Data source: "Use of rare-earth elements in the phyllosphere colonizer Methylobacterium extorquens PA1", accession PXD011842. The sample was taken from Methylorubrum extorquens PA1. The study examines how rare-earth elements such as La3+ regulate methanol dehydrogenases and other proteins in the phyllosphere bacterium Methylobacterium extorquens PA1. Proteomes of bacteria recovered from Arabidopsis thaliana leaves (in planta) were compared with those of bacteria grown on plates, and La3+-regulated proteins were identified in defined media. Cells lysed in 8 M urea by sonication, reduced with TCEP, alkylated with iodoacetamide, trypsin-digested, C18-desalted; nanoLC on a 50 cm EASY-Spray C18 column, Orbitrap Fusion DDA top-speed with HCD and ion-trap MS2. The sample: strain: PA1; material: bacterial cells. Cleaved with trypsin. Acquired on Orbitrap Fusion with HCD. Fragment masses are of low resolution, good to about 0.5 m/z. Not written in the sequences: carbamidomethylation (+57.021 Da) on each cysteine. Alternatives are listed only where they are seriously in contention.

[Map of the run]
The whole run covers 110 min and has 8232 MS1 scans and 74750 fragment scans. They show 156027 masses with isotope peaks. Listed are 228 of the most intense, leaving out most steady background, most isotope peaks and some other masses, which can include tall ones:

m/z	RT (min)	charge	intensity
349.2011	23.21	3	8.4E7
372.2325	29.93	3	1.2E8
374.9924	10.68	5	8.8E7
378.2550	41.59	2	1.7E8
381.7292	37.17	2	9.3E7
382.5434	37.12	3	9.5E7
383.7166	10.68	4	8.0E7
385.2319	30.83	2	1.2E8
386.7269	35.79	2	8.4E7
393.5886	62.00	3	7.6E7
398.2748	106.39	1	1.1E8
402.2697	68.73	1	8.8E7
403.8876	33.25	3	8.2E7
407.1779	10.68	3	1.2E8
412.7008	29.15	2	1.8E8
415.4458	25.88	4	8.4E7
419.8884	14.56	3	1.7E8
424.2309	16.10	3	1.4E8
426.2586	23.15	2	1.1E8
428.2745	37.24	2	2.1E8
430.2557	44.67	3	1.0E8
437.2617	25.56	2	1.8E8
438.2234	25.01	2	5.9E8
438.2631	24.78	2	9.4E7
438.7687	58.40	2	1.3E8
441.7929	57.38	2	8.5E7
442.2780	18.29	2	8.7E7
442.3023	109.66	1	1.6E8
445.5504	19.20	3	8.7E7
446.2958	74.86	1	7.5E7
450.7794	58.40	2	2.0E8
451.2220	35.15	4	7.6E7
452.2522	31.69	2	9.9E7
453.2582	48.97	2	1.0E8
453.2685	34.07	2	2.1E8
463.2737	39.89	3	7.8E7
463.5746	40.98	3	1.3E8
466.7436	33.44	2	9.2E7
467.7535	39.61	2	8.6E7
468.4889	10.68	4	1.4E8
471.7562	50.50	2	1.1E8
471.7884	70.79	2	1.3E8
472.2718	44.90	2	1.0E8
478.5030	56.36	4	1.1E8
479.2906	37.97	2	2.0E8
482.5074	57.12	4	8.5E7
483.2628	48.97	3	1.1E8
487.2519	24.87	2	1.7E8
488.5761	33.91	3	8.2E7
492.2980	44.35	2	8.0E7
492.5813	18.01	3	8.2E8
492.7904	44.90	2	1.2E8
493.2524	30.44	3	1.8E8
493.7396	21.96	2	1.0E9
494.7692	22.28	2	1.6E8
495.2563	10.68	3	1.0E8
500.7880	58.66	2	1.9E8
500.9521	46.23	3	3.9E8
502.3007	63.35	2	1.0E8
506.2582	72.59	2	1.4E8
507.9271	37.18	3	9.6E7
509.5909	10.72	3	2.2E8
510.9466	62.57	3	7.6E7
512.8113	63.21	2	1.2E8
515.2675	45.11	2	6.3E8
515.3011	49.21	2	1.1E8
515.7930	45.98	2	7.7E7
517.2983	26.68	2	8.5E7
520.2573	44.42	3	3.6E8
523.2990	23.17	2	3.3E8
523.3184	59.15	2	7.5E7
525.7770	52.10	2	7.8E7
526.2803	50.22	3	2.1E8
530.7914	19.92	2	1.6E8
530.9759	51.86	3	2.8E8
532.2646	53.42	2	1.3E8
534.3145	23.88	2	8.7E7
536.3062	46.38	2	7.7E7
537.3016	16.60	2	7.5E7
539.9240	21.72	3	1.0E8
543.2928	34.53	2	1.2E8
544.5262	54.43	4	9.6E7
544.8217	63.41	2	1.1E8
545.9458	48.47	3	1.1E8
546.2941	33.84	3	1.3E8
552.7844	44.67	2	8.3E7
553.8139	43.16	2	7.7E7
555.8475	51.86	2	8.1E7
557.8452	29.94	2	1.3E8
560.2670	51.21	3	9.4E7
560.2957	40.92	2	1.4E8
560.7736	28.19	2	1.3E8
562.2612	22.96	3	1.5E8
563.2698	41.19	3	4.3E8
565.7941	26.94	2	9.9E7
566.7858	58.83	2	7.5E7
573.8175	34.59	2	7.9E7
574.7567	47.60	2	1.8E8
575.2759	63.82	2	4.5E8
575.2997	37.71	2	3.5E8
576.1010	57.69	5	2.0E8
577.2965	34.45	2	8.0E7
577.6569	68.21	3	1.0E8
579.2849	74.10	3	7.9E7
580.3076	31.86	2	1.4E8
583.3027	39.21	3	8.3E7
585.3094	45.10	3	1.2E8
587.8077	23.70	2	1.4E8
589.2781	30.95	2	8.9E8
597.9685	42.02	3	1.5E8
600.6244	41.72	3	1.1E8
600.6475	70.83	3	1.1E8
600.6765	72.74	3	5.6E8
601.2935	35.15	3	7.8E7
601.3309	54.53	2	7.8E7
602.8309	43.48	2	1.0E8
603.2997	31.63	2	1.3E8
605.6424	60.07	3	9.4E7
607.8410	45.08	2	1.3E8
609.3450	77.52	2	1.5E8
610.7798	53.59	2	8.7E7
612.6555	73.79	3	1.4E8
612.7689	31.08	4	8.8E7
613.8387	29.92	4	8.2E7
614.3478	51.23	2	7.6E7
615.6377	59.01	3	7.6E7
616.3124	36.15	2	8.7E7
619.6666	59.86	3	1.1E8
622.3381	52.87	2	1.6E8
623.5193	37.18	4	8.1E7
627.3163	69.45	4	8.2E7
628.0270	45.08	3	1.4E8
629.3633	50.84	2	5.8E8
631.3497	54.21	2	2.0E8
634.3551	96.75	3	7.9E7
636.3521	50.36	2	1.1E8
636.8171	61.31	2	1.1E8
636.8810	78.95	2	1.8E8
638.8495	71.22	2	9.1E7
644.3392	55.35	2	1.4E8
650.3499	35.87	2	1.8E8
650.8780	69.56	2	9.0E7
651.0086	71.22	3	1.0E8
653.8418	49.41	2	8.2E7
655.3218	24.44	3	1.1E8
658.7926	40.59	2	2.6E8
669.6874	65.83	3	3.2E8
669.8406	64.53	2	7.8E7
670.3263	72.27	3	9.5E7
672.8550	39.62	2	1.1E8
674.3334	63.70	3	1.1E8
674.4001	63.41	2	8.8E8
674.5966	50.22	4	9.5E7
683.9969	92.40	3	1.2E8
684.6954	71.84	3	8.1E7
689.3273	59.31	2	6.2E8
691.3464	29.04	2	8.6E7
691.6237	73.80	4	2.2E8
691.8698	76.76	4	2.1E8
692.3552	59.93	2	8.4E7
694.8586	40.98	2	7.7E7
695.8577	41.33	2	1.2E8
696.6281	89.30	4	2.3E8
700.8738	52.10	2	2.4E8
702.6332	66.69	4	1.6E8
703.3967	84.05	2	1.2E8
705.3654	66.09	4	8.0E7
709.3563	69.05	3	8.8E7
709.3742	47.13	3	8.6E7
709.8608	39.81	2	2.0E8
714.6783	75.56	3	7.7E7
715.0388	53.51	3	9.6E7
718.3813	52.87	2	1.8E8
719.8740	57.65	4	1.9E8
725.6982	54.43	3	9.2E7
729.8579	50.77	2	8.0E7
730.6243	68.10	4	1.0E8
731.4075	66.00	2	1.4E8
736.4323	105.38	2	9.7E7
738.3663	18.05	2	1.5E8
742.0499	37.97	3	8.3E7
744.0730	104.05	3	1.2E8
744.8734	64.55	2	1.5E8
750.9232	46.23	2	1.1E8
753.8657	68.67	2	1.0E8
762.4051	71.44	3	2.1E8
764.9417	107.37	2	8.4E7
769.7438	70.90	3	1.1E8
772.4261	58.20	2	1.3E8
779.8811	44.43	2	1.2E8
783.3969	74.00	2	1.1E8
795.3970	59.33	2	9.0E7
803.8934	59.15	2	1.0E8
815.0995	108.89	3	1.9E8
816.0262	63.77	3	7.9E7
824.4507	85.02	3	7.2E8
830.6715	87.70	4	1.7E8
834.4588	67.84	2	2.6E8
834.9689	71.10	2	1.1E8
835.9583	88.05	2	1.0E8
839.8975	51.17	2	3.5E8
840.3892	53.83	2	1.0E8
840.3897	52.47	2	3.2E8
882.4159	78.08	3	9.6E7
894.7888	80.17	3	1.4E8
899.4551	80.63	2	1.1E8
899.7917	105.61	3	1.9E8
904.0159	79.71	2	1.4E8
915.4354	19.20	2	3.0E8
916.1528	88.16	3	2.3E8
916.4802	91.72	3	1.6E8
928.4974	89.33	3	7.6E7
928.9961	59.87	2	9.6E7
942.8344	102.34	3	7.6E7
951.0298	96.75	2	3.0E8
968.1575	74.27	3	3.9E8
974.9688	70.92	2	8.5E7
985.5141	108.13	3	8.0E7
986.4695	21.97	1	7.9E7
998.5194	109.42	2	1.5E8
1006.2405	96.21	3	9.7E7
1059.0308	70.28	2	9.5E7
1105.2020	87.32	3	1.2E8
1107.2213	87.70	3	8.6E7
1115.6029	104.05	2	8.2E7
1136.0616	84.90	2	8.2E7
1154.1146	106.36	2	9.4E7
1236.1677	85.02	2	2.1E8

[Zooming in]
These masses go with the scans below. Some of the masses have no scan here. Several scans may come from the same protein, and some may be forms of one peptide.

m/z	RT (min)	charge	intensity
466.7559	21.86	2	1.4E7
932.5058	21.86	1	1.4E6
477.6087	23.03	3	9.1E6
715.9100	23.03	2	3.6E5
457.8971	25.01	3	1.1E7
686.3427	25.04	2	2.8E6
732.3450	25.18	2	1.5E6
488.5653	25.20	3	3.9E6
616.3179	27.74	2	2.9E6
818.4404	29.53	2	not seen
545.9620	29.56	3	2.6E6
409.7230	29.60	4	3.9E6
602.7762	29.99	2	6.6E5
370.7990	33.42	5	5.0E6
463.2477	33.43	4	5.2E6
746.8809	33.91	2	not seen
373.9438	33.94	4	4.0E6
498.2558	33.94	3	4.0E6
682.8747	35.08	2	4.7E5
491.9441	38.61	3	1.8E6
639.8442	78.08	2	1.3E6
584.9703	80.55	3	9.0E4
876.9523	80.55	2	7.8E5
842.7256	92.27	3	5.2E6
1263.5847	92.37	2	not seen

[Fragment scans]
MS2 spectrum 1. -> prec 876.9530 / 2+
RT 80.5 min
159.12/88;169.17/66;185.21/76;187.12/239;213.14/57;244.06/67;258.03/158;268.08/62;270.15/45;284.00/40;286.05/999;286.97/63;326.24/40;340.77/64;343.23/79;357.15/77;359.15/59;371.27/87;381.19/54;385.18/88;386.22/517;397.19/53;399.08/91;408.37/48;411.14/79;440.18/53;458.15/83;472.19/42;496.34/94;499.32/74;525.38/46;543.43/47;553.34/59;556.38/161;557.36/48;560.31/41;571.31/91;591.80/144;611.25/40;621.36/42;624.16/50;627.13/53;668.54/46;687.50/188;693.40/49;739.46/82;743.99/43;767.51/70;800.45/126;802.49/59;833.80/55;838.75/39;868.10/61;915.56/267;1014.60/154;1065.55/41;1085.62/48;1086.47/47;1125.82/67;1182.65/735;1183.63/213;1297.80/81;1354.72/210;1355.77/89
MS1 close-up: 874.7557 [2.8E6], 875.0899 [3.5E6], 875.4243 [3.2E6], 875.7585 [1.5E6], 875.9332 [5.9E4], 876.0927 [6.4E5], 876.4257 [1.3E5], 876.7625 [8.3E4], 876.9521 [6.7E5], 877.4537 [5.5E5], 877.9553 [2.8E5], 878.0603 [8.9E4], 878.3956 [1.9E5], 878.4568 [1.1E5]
Ranking:
#1 GEVIGDPAVDIMGLPNR [99%]
Source protein: Putative hydrolase, metallo-beta-lactamase superfamily (KEC54_06100, A0A1P8QJK5, Methylorubrum extorquens)
Fragment assignments:
a2: 159.12
b2-H2O: 169.17
b2: 187.12
b3-H2O: 268.08
b3: 286.05
a4: 371.27
b4-H2O: 381.19
y3: 386.22
b4: 399.08
y8++: 458.15
y4: 499.32
b6-H2O: 553.34
y5: 556.38
y5 iso1: 557.36
b6: 571.31
y11++: 591.80
y6: 687.50
b8: 739.46
y7: 800.45
parent-H2O++: 868.10
y8: 915.56
y9: 1014.60
y10: 1085.62
y11: 1182.65
y11 iso1: 1183.63
y12: 1297.80
y13: 1354.72
y13 iso1: 1355.77

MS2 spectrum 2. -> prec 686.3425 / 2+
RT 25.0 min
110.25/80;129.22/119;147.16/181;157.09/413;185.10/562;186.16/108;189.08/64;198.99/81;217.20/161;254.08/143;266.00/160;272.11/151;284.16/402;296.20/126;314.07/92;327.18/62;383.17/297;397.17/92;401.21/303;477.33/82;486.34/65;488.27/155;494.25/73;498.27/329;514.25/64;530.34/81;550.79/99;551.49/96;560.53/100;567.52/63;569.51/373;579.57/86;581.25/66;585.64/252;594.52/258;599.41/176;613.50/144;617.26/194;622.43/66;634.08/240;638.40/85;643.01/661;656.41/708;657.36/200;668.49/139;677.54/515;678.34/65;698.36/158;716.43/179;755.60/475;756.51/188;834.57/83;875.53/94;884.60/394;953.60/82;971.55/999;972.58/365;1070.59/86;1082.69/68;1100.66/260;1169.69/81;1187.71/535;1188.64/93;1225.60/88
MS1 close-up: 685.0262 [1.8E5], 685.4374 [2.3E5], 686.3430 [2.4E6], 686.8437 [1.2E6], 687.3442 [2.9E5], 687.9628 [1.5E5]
Ranking:
#1 SPSESEVSATLHK [99%]
Source protein: Putative hydrolase, metallo-beta-lactamase superfamily (KEC54_06100, A0A1P8QJK5, Methylorubrum extorquens)
Fragment assignments:
immonium H: 110.25
y1-H2O: 129.22
y1: 147.16
a2: 157.09
b2: 185.10
b3-H2O: 254.08
b3: 272.11
y2: 284.16
b4-H2O: 383.17
y3: 397.17
b4: 401.21
y9++: 486.34
b5: 488.27
y4: 498.27
y10++: 550.79
y5: 569.51
y11++: 594.52
b6-H2O: 599.41
b12++: 613.50
b6: 617.26
y6-H2O: 638.40
y12++: 643.01
y6: 656.41
y6 iso1: 657.36
parent-H2O++: 677.54
b7-H2O: 698.36
b7: 716.43
y7: 755.60
y7 iso1: 756.51
y8: 884.60
y9-H2O: 953.60
y9: 971.55
y9 iso1: 972.58
b11-H2O: 1070.59
y10-H2O: 1082.69
y10: 1100.66
y11-H2O: 1169.69
y11: 1187.71
y11 iso1: 1188.64
b12: 1225.60

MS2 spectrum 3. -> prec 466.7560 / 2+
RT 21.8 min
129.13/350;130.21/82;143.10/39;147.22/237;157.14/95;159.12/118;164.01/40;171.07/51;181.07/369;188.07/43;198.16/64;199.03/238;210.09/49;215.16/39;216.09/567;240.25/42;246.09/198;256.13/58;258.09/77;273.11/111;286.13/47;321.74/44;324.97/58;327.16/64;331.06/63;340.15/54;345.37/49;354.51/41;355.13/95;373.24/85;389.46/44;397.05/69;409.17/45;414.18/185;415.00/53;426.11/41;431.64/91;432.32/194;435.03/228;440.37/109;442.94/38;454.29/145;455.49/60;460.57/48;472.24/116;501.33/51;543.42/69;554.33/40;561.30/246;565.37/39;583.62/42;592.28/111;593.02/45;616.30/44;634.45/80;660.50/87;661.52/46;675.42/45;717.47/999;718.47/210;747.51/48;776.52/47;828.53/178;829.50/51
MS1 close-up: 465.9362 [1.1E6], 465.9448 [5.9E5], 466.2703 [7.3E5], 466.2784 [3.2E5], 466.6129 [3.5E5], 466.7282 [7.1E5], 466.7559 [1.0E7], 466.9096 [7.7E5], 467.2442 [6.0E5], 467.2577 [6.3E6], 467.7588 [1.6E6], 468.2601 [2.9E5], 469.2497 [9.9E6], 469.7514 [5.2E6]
Ranking:
#1 SQGVESVVK [99%]
Source protein: Putative hydrolase, metallo-beta-lactamase superfamily (KEC54_06100, A0A1P8QJK5, Methylorubrum extorquens)
Fragment assignments:
y1-H2O: 129.13
y1: 147.22
a2: 188.07
b2-H2O: 198.16
b2-NH3: 199.03
b2: 216.09
y2: 246.09
b3-NH3: 256.13
b3: 273.11
y3: 345.37
b4-NH3: 355.13
y4: 432.32
b5: 501.33
y5-H2O: 543.42
y5: 561.30
y6: 660.50
y6 iso1: 661.52
y7: 717.47
y7 iso1: 718.47
y8-NH3: 828.53
y8-NH3 iso1: 829.50

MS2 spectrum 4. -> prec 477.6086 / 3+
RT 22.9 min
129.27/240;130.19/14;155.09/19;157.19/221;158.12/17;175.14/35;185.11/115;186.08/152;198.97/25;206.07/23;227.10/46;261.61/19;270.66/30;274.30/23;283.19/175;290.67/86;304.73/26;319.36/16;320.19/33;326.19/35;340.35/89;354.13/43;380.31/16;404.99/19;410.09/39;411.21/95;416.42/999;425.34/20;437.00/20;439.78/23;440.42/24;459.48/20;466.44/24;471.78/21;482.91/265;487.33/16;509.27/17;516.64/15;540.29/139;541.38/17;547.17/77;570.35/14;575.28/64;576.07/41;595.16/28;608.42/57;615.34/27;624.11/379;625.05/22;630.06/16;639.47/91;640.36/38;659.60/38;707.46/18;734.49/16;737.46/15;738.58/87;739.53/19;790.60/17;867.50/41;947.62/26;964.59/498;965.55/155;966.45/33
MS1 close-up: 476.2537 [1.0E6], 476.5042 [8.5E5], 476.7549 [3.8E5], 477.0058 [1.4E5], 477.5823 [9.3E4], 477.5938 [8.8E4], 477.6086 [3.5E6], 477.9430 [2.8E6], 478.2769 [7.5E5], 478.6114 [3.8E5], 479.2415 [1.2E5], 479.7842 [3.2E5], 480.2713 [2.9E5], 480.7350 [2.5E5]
Ranking:
#1 LAPGKPEVVEHVR [99%]
Source protein: Putative hydrolase, metallo-beta-lactamase superfamily (KEC54_06100, A0A1P8QJK5, Methylorubrum extorquens)
Fragment assignments:
a2 or y1-H2O: 157.19
y1: 175.14
b2: 185.11
y4++: 270.66
y2: 274.30
y5++: 320.19
y3: 411.21
y11+++: 416.42
parent-H2O+++: 471.78
y8++: 482.91
y4: 540.29
y4 iso1: 541.38
y10++: 575.28
y11++: 624.11
y5: 639.47
y5 iso1: 640.36
y12++: 659.60
y6: 738.58
y6 iso1: 739.53
y7: 867.50
y8: 964.59
y8 iso1: 965.55

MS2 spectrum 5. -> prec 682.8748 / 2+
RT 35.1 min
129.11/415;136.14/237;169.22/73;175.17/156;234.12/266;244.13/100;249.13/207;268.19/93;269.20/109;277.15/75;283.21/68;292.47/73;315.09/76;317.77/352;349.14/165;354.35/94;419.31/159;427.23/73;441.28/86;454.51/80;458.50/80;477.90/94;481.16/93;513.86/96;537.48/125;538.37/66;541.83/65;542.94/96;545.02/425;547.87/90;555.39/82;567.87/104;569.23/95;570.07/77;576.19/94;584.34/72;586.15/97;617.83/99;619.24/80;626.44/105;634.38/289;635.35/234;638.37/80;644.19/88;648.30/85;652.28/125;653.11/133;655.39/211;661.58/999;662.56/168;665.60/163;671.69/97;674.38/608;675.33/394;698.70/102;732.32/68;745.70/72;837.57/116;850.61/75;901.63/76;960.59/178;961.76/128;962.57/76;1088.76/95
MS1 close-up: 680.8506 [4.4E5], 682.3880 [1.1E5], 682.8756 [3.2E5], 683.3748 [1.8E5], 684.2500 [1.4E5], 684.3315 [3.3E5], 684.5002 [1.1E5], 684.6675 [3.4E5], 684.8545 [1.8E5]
Ranking:
#1 LYKDGNVLIDSK [50%]
Source protein: Putative hydrolase, metallo-beta-lactamase superfamily (KEC54_06100, A0A1P8QJK5, Methylorubrum extorquens), if the peptide is right
Fragment assignments:
y1-H2O: 129.11
immonium Y: 136.14
y2: 234.12
a2: 249.13
b2: 277.15
y3: 349.14
y10++: 545.02
y11++: 626.44
y6: 674.38
y9: 960.59
y9 iso1: 961.76
y10: 1088.76

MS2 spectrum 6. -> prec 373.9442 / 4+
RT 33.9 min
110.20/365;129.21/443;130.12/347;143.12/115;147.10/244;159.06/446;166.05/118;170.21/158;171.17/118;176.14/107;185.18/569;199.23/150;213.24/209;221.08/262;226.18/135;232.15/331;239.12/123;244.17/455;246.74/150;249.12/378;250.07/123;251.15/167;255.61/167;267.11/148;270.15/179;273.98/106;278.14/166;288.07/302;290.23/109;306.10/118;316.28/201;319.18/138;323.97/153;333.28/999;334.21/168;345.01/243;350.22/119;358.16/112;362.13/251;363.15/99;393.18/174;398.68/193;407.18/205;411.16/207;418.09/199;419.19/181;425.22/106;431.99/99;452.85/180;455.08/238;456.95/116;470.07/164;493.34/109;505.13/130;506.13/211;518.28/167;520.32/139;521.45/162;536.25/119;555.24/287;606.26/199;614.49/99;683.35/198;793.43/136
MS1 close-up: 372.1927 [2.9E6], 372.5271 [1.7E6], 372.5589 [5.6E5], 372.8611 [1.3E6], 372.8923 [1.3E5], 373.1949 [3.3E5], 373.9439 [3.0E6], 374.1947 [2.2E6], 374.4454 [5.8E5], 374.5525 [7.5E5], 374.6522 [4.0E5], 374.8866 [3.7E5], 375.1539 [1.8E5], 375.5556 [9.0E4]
Ranking:
#1 TEHGLVLHTGDWK [98%]
Source protein: Putative hydrolase, metallo-beta-lactamase superfamily (KEC54_06100, A0A1P8QJK5, Methylorubrum extorquens)
Fragment assignments:
immonium H: 110.20
y1-H2O: 129.21
y1: 147.10
immonium W: 159.06
b6++ or y8+++: 319.18
y2: 333.28
b4-H2O: 407.18
b4: 425.22
y4: 505.13
y5: 606.26

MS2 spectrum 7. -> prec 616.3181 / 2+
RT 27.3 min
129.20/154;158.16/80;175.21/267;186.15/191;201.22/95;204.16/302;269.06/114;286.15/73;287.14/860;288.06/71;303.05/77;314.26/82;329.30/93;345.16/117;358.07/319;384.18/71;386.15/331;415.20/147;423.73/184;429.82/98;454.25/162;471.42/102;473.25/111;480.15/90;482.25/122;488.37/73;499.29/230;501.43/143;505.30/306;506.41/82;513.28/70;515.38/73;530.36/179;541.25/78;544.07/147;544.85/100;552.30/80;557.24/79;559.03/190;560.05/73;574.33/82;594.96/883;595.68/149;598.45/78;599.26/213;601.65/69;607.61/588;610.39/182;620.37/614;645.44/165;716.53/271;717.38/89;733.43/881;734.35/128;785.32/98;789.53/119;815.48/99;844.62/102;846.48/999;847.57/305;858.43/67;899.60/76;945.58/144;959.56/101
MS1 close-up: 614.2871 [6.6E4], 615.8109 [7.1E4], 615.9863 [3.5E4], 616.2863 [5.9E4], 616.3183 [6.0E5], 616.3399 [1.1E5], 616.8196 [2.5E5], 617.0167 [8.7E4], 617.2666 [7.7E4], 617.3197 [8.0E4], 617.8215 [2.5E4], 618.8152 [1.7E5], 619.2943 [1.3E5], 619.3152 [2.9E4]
Ranking:
#1 DGNVLIDSKDR [99%]
Source protein: Putative hydrolase, metallo-beta-lactamase superfamily (KEC54_06100, A0A1P8QJK5, Methylorubrum extorquens)
Fragment assignments:
y1-NH3: 158.16
y1: 175.21
b3-H2O: 269.06
b3: 287.14
b4: 386.15
y7++: 423.73
b5-NH3: 482.25
y4-NH3: 488.37
b5: 499.29
y4: 505.30
y4 iso1: 506.41
y9++: 530.36
y10++: 559.03
parent-H2O++: 607.61
y5: 620.37
y6: 733.43
y6 iso1: 734.35
y7: 846.48
y7 iso1: 847.57
y8: 945.58

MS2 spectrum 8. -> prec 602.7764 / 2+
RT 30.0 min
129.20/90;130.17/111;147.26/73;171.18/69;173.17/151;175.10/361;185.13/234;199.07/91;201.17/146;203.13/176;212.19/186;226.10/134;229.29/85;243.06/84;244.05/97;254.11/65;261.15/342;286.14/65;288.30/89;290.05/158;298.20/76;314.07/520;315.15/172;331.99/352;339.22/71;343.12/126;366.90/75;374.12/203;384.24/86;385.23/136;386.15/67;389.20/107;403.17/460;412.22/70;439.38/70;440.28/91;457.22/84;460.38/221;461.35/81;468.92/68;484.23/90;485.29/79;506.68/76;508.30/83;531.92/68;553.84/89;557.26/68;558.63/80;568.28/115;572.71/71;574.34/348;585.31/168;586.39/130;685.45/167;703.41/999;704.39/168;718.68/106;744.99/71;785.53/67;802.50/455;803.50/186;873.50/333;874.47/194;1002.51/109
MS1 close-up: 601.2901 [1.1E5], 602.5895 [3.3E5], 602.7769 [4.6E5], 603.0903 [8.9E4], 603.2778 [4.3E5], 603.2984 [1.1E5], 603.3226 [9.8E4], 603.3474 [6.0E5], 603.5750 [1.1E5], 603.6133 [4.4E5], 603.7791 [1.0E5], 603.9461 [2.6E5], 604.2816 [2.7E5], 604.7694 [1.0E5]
Ranking:
#1 DSEAVENAVDR [99%]
Source protein: Putative hydrolase, metallo-beta-lactamase superfamily (KEC54_06100, A0A1P8QJK5, Methylorubrum extorquens)
Fragment assignments:
a2 or y1: 175.10
b2-H2O: 185.13
b2: 203.13
y2: 290.05
b3-H2O: 314.07
b3: 331.99
b4-H2O: 385.23
y3: 389.20
b4: 403.17
y4: 460.38
y4 iso1: 461.35
b5-H2O: 484.23
y5-NH3: 557.26
y5: 574.34
y6: 703.41
y6 iso1: 704.39
y7-NH3: 785.53
y7: 802.50
y7 iso1: 803.50
y8: 873.50
y8 iso1: 874.47
y9: 1002.51

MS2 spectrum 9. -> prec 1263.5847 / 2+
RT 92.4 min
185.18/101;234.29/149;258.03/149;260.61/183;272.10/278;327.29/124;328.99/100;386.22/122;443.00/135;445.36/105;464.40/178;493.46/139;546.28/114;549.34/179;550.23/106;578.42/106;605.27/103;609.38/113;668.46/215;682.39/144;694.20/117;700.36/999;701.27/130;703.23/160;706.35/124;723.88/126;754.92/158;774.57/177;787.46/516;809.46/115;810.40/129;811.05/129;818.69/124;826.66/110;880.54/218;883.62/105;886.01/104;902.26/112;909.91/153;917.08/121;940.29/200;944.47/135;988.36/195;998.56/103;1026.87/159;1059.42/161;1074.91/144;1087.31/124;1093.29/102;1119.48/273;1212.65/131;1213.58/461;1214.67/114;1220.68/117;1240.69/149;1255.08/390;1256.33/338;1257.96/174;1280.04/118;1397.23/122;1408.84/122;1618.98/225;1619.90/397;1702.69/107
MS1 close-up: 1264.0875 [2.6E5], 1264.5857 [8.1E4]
Ranking:
#1 ECGYLDGLPDFLSAESYSHIPR [90%]
Source protein: Putative hydrolase, metallo-beta-lactamase superfamily (KEC54_06100, A0A1P8QJK5, Methylorubrum extorquens)
Fragment assignments:
y2 or b2-H2O: 272.10
b3-H2O: 328.99
b5-H2O: 605.27
y5: 609.38
y8: 988.36
y9: 1059.42

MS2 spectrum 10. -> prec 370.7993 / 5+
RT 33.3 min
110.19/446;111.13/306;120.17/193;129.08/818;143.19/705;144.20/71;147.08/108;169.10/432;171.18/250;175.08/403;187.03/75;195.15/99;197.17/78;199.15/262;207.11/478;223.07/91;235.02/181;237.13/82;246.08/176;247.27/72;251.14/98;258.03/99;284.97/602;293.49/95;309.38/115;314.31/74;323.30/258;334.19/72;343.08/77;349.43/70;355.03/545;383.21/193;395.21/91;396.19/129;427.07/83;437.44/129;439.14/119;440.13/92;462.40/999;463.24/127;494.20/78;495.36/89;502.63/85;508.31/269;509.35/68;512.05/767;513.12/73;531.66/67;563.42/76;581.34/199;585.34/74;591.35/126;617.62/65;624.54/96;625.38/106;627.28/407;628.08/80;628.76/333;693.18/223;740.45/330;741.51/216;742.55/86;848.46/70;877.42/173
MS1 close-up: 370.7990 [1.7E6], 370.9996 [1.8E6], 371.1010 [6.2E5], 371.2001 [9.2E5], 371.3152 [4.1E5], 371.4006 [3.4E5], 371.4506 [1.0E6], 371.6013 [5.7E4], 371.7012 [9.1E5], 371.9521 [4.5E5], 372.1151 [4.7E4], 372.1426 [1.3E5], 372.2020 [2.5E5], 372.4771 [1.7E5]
Ranking:
#1 AVVPVHGEALHLDEHAR [99%]
Source protein: Putative hydrolase, metallo-beta-lactamase superfamily (KEC54_06100, A0A1P8QJK5, Methylorubrum extorquens)
Fragment assignments:
immonium H: 110.19
a2: 143.19
b2: 171.18
y1: 175.08
y2: 246.08
y5++: 314.31
y3: 383.21
b8++: 395.21
y12+++: 462.40
y4-H2O: 494.20
y4: 512.05
y4 iso1: 513.12
y9++: 531.66
b6-H2O: 585.34
y11++: 624.54
y5: 627.28
y12++: 693.18
y6: 740.45
y7: 877.42

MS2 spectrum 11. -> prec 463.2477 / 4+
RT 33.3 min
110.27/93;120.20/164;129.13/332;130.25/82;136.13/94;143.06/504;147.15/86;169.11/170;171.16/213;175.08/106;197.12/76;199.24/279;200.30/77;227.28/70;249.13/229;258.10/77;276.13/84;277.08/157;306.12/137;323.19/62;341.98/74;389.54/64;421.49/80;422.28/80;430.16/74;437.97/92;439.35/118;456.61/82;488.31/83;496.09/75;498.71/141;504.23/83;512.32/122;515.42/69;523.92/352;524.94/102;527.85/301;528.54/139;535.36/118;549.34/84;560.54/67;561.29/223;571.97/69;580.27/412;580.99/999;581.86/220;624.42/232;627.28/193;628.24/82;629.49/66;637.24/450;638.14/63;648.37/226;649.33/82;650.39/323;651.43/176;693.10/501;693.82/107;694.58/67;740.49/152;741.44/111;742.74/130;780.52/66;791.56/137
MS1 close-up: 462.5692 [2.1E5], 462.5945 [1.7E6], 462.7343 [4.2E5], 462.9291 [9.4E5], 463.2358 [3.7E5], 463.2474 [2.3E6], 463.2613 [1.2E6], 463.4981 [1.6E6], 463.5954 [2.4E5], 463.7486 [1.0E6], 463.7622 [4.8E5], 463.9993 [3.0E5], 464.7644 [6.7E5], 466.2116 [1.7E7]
The same neutral mass as scan 10, in a different charge state and at about the same time. The peaks in common include scan 10's b2, y1, y4, y5, y6, y11++ and y12++.
Ranking:
#1 AVVPVHGEALHLDEHAR [99%]
Source protein: Putative hydrolase, metallo-beta-lactamase superfamily (KEC54_06100, A0A1P8QJK5, Methylorubrum extorquens)
Fragment assignments:
immonium H: 110.27
a2: 143.06
b2: 171.16
y1: 175.08
y7++: 439.35
y8++: 496.09
y4: 512.32
y14+++: 527.85
y11++: 624.42
y5: 627.28
y5 iso1: 628.24
y12++: 693.10
y6: 740.49
y13++: 742.74

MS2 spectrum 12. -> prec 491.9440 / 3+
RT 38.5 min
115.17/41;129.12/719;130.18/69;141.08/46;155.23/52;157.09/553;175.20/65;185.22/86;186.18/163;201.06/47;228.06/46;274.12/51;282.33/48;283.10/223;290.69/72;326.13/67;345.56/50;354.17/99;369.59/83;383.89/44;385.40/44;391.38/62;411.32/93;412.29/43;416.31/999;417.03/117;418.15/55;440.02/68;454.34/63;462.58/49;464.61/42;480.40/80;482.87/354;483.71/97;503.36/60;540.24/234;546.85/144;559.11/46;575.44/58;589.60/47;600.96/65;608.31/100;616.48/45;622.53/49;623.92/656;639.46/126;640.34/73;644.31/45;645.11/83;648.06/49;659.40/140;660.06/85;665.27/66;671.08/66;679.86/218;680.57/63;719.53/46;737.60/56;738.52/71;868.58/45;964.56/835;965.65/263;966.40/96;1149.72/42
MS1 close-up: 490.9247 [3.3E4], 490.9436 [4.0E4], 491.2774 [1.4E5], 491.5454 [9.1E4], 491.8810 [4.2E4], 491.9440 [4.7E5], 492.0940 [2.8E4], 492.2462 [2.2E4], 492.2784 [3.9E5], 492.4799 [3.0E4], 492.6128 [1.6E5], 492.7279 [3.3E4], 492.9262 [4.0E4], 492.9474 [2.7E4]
Against scan 4, the neutral mass is about 43.01 Da heavier. The peaks in common include that scan's y5, y6, y8, y8++, y10++, y11++, y11+++ and y12++. Shifted by that mass: scan 4's b2 to 228.06.
Ranking:
#1 [Carbamyl]-LAPGKPEVVEHVR [90%]
Source protein: Putative hydrolase, metallo-beta-lactamase superfamily (KEC54_06100, A0A1P8QJK5, Methylorubrum extorquens)
Fragment assignments:
a1: 129.12
b1: 157.09
y1: 175.20
b2: 228.06
y2: 274.12
a4: 354.17
y6++: 369.59
y3: 411.32
y11+++: 416.31
y8++: 482.87
y4: 540.24
y9++: 546.85
y10++: 575.44
b11++: 600.96
y11++: 623.92
y5: 639.46
y12++: 659.40
y6: 738.52
y8: 964.56
y8 iso1: 965.65
y10: 1149.72

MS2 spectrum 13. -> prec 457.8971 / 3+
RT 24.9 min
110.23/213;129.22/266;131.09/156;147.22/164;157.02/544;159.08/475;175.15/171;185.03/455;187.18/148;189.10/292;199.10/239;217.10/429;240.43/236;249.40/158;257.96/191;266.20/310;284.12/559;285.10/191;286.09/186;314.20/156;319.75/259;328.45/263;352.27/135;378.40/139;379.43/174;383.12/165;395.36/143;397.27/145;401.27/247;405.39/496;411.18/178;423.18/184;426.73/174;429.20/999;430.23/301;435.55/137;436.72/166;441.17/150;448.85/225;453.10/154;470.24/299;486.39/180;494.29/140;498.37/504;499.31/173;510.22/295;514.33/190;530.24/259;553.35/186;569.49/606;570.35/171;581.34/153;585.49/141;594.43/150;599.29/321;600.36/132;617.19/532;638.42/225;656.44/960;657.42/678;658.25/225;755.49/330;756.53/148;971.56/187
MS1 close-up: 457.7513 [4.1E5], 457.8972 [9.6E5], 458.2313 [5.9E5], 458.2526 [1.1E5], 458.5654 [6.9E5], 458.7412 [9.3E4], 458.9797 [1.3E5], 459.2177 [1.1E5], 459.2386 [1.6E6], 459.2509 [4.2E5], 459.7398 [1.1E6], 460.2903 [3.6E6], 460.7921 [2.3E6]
Same neutral mass as scan 2, at another charge and at about the same time. Recurring here: scan 2's y3, y4, y5, y6, y7, y9, y9++ and y11++.
Ranking:
#1 SPSESEVSATLHK [99%]
Source protein: Putative hydrolase, metallo-beta-lactamase superfamily (KEC54_06100, A0A1P8QJK5, Methylorubrum extorquens)
Fragment assignments:
immonium H: 110.23
y1-H2O: 129.22
y1: 147.22
a2: 157.02
b2: 185.03
y2-H2O: 266.20
y2: 284.12
y7++: 378.40
b4-H2O: 383.12
y3: 397.27
b4: 401.27
b5-H2O: 470.24
y9++: 486.39
y4: 498.37
y4 iso1: 499.31
y5: 569.49
y5 iso1: 570.35
y11++: 594.43
b6: 617.19
y6: 656.44
y7: 755.49
y7 iso1: 756.53
y9: 971.56

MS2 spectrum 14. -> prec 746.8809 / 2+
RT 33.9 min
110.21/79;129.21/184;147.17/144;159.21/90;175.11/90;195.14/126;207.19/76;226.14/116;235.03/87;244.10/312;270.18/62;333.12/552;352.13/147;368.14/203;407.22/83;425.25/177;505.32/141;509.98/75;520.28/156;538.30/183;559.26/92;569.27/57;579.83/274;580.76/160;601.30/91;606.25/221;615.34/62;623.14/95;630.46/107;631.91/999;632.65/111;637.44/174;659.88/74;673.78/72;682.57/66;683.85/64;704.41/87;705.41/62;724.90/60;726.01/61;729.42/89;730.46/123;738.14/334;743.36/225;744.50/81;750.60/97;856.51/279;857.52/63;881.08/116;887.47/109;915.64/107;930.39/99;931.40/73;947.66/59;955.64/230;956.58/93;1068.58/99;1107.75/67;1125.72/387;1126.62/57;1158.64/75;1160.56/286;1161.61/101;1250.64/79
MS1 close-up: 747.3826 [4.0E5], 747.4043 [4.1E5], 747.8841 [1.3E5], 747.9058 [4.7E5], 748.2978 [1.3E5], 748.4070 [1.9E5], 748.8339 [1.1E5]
The same neutral mass as scan 6, at another charge and at about the same time. Shared peaks include that scan's b4, y1, y2, y4 and y5.
Ranking:
#1 TEHGLVLHTGDWK [99%]
Source protein: Putative hydrolase, metallo-beta-lactamase superfamily (KEC54_06100, A0A1P8QJK5, Methylorubrum extorquens)
Fragment assignments:
immonium H: 110.21
y1-H2O: 129.21
y1: 147.17
immonium W: 159.21
y2: 333.12
b3: 368.14
b4-H2O: 407.22
b4: 425.25
y4: 505.32
b5-H2O: 520.28
b5: 538.30
y5: 606.25
y11++: 631.91
b6: 637.44
parent-H2O++: 738.14
y6: 743.36
y6 iso1: 744.50
b7: 750.60
y7: 856.51
y7 iso1: 857.52
b8: 887.47
y8: 955.64
y8 iso1: 956.58
y9: 1068.58
y10-H2O: 1107.75
y10: 1125.72
y10 iso1: 1126.62
b11: 1160.56
b11 iso1: 1161.61

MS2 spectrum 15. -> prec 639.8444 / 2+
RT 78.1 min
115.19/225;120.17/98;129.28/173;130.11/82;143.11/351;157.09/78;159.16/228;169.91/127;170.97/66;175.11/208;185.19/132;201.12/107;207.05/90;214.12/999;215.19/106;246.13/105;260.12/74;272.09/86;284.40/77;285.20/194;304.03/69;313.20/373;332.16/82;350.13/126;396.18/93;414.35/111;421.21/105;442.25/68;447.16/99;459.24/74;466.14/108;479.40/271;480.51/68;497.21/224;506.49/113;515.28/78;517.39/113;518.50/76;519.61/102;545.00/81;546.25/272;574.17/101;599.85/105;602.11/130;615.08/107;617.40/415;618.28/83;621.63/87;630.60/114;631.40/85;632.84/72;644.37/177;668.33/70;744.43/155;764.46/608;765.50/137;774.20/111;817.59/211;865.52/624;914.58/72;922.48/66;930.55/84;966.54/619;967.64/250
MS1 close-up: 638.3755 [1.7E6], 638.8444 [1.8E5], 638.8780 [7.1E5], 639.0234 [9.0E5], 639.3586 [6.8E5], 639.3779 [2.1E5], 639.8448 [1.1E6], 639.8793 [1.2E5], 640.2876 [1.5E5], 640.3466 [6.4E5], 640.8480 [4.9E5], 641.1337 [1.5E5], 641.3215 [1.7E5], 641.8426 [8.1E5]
Ranking:
#1 [Carbamyl]-VAVTTFASNVAR [90%]
Source protein: Putative hydrolase, metallo-beta-lactamase superfamily (KEC54_06100, A0A1P8QJK5, Methylorubrum extorquens)
Fragment assignments:
a1: 115.19
immonium F: 120.17
b1: 143.11
y1-H2O: 157.09
y1: 175.11
b2: 214.12
y2: 246.13
a3: 285.20
b3: 313.20
b4-H2O: 396.18
b4: 414.35
y4-NH3: 442.25
y4: 459.24
b5-H2O: 497.21
b5: 515.28
y5: 546.25
y6: 617.40
y6 iso1: 618.28
b6-H2O: 644.37
y7: 764.46
y7 iso1: 765.50
y8: 865.52
y9: 966.54
y9 iso1: 967.64

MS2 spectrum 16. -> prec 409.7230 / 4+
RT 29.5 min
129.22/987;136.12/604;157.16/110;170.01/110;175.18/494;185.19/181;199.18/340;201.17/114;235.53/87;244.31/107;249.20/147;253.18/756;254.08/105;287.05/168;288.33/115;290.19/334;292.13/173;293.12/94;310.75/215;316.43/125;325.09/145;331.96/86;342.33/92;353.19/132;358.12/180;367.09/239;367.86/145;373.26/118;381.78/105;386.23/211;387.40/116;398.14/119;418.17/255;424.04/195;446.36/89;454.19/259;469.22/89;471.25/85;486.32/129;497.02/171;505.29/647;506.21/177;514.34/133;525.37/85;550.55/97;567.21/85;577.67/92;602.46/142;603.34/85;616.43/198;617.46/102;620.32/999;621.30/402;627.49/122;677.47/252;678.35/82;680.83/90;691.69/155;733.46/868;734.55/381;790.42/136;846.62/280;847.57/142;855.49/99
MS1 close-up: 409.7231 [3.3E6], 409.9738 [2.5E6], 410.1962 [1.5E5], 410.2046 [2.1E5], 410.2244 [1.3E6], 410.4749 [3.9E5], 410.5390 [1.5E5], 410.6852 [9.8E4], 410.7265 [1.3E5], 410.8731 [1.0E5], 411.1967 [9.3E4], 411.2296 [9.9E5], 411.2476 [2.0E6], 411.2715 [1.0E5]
Relative to scan 7, the neutral mass is about 404.24 Da heavier. Shared peaks include scan 7's y1, y4, y5, y6 and y7++. Shifted by that mass: that scan's b4 to 790.42 (b7 here).
Ranking:
#1 LYKDGNVLIDSKDR [99%]
Source protein: Putative hydrolase, metallo-beta-lactamase superfamily (KEC54_06100, A0A1P8QJK5, Methylorubrum extorquens)
Fragment assignments:
immonium Y: 136.12
y1-H2O: 157.16
y1: 175.18
a2: 249.20
y4++: 253.18
y2: 290.19
y3: 418.17
y7++: 424.04
y4: 505.29
y4 iso1: 506.21
y11++: 616.43
y5: 620.32
y5 iso1: 621.30
y6: 733.46
y6 iso1: 734.55
b7: 790.42

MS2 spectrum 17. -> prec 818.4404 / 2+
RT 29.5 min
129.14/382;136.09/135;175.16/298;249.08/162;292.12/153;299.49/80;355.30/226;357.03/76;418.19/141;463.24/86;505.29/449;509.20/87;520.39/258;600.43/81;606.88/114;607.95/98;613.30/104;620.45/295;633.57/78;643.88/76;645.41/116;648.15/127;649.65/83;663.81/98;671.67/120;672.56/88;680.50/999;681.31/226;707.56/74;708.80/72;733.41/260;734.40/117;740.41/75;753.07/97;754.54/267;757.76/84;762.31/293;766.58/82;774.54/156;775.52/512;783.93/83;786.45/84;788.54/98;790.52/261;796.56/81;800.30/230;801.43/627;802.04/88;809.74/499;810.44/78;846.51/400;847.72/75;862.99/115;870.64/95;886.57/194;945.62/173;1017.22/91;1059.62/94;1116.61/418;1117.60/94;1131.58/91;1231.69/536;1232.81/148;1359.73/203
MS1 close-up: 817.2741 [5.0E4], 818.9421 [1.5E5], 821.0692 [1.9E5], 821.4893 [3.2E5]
The same neutral mass as scan 16, in a different charge state and at about the same time. Shared peaks include that scan's b7, y1, y3, y4, y5 and y6.
Ranking:
#1 LYKDGNVLIDSKDR [99%]
Source protein: Putative hydrolase, metallo-beta-lactamase superfamily (KEC54_06100, A0A1P8QJK5, Methylorubrum extorquens)
Fragment assignments:
immonium Y: 136.09
y1: 175.16
a2: 249.08
y3: 418.19
y4: 505.29
b4: 520.39
y5: 620.45
y12++: 680.50
y6: 733.41
y6 iso1: 734.40
y13-H2O++: 753.07
b7: 790.52
parent-H2O++: 809.74
y7: 846.51
b8-NH3: 886.57
y8: 945.62
y9: 1059.62
y10: 1116.61
y10 iso1: 1117.60
b10: 1131.58
y11: 1231.69
y11 iso1: 1232.81
y12: 1359.73

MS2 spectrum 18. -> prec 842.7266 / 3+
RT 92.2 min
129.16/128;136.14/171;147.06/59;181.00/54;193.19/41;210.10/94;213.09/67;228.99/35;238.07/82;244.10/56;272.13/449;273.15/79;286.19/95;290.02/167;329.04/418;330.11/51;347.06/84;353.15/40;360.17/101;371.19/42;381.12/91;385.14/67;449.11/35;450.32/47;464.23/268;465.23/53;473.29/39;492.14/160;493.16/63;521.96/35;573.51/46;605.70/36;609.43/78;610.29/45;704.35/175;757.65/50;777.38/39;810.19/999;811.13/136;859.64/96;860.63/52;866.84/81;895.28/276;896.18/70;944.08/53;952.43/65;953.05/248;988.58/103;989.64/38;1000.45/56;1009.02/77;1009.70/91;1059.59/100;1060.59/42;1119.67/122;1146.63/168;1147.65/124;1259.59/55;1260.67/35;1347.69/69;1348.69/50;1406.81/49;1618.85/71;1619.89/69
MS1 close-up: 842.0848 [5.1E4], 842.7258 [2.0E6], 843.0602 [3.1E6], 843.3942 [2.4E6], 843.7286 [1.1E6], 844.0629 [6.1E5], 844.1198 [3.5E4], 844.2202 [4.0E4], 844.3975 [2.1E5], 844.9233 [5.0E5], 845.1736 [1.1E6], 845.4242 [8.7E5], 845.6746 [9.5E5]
Same neutral mass as scan 9, at another charge and at about the same time. Shared peaks include that scan's y5, y8 and y9.
Ranking:
#1 ECGYLDGLPDFLSAESYSHIPR [99%]
Source protein: Putative hydrolase, metallo-beta-lactamase superfamily (KEC54_06100, A0A1P8QJK5, Methylorubrum extorquens)
Fragment assignments:
immonium Y: 136.14
y3++: 193.19
y2: 272.13
b2: 290.02
b3-H2O: 329.04
b3: 347.06
y3: 385.14
b4-H2O: 492.14
b4-H2O iso1: 493.16
y5: 609.43
y12++: 704.35
b7-H2O: 777.38
y14++: 810.19
y7: 859.64
y7 iso1: 860.63
y15++: 866.84
y16++: 895.28
y17++: 952.43
y8: 988.58
y8 iso1: 989.64
y18++: 1009.02
y9: 1059.59
y9 iso1: 1060.59
y10: 1146.63
y10 iso1: 1147.65
y11: 1259.59
y11 iso1: 1260.67
y12: 1406.81
y14: 1618.85
y14 iso1: 1619.89

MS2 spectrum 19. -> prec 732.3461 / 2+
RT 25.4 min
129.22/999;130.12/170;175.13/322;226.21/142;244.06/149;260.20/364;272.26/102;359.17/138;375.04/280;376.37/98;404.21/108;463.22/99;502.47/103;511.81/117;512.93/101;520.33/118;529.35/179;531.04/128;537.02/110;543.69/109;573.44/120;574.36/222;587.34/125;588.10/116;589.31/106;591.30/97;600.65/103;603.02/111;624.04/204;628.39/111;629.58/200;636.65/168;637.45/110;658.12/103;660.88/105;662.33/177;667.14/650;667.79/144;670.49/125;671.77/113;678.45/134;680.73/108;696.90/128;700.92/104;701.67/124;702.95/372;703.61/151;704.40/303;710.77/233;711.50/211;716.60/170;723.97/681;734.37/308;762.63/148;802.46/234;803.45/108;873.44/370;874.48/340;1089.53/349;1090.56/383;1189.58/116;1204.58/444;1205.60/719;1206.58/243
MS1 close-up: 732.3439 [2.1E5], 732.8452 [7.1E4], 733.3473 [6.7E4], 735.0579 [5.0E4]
Against scan 8, the neutral mass is about 259.14 Da heavier. The peaks in common include that scan's y5, y7 and y8. Moved by the same mass: that scan's b3 to 591.30 (b5 here), b4 to 662.33 (b6 here).
Ranking:
#1 MKDSEAVENAVDR [99%]
Source protein: Putative hydrolase, metallo-beta-lactamase superfamily (KEC54_06100, A0A1P8QJK5, Methylorubrum extorquens)
Fragment assignments:
y1: 175.13
b2: 260.20
b3: 375.04
y5: 574.36
b5: 591.30
y11++: 603.02
b6: 662.33
y12++: 667.14
y7: 802.46
y7 iso1: 803.45
y8: 873.44
y10: 1089.53
y11: 1204.58

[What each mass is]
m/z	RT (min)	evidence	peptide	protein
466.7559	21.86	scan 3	SQGVESVVK	Putative hydrolase, metallo-beta-lactamase superfamily (A0A1P8QJK5)
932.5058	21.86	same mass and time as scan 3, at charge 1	SQGVESVVK	Putative hydrolase, metallo-beta-lactamase superfamily (A0A1P8QJK5)
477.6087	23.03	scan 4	LAPGKPEVVEHVR	Putative hydrolase, metallo-beta-lactamase superfamily (A0A1P8QJK5)
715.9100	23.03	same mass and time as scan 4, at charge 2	LAPGKPEVVEHVR	Putative hydrolase, metallo-beta-lactamase superfamily (A0A1P8QJK5)
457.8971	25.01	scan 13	SPSESEVSATLHK	Putative hydrolase, metallo-beta-lactamase superfamily (A0A1P8QJK5)
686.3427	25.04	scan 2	SPSESEVSATLHK	Putative hydrolase, metallo-beta-lactamase superfamily (A0A1P8QJK5)
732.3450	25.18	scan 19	MKDSEAVENAVDR	Putative hydrolase, metallo-beta-lactamase superfamily (A0A1P8QJK5)
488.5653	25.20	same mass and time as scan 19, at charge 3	MKDSEAVENAVDR	Putative hydrolase, metallo-beta-lactamase superfamily (A0A1P8QJK5)
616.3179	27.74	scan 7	DGNVLIDSKDR	Putative hydrolase, metallo-beta-lactamase superfamily (A0A1P8QJK5)
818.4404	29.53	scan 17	LYKDGNVLIDSKDR	Putative hydrolase, metallo-beta-lactamase superfamily (A0A1P8QJK5)
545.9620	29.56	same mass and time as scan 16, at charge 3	LYKDGNVLIDSKDR	Putative hydrolase, metallo-beta-lactamase superfamily (A0A1P8QJK5)
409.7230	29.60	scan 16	LYKDGNVLIDSKDR	Putative hydrolase, metallo-beta-lactamase superfamily (A0A1P8QJK5)
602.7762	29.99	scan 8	DSEAVENAVDR	Putative hydrolase, metallo-beta-lactamase superfamily (A0A1P8QJK5)
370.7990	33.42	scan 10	AVVPVHGEALHLDEHAR	Putative hydrolase, metallo-beta-lactamase superfamily (A0A1P8QJK5)
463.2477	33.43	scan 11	AVVPVHGEALHLDEHAR	Putative hydrolase, metallo-beta-lactamase superfamily (A0A1P8QJK5)
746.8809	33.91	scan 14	TEHGLVLHTGDWK	Putative hydrolase, metallo-beta-lactamase superfamily (A0A1P8QJK5)
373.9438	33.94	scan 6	TEHGLVLHTGDWK	Putative hydrolase, metallo-beta-lactamase superfamily (A0A1P8QJK5)
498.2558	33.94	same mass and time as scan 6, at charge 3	TEHGLVLHTGDWK	Putative hydrolase, metallo-beta-lactamase superfamily (A0A1P8QJK5)
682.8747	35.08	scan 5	LYKDGNVLIDSK (uncertain)	Putative hydrolase, metallo-beta-lactamase superfamily (A0A1P8QJK5), if the peptide is right
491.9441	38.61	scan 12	[Carbamyl]-LAPGKPEVVEHVR	Putative hydrolase, metallo-beta-lactamase superfamily (A0A1P8QJK5)
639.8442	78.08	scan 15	[Carbamyl]-VAVTTFASNVAR	Putative hydrolase, metallo-beta-lactamase superfamily (A0A1P8QJK5)
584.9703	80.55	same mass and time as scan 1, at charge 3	GEVIGDPAVDIMGLPNR	Putative hydrolase, metallo-beta-lactamase superfamily (A0A1P8QJK5)
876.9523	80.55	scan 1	GEVIGDPAVDIMGLPNR	Putative hydrolase, metallo-beta-lactamase superfamily (A0A1P8QJK5)
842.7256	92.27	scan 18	ECGYLDGLPDFLSAESYSHIPR	Putative hydrolase, metallo-beta-lactamase superfamily (A0A1P8QJK5)
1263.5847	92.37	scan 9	ECGYLDGLPDFLSAESYSHIPR	Putative hydrolase, metallo-beta-lactamase superfamily (A0A1P8QJK5)

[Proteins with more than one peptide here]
- Scans 1, 2, 3, 4, 6, 7, 8, 9, 10, 11, 12, 13, 14, 15, 16, 17, 18 and 19: 12 peptides of Putative hydrolase, metallo-beta-lactamase superfamily (KEC54_06100, A0A1P8QJK5, Methylorubrum extorquens). These scans cover residues 158-170, 210-222, 231-242, 273-294, 389-405, 409-417, 426-438, 442-455, 479-495 and 522-534 of its 557 residues. Scan 5 may belong here too.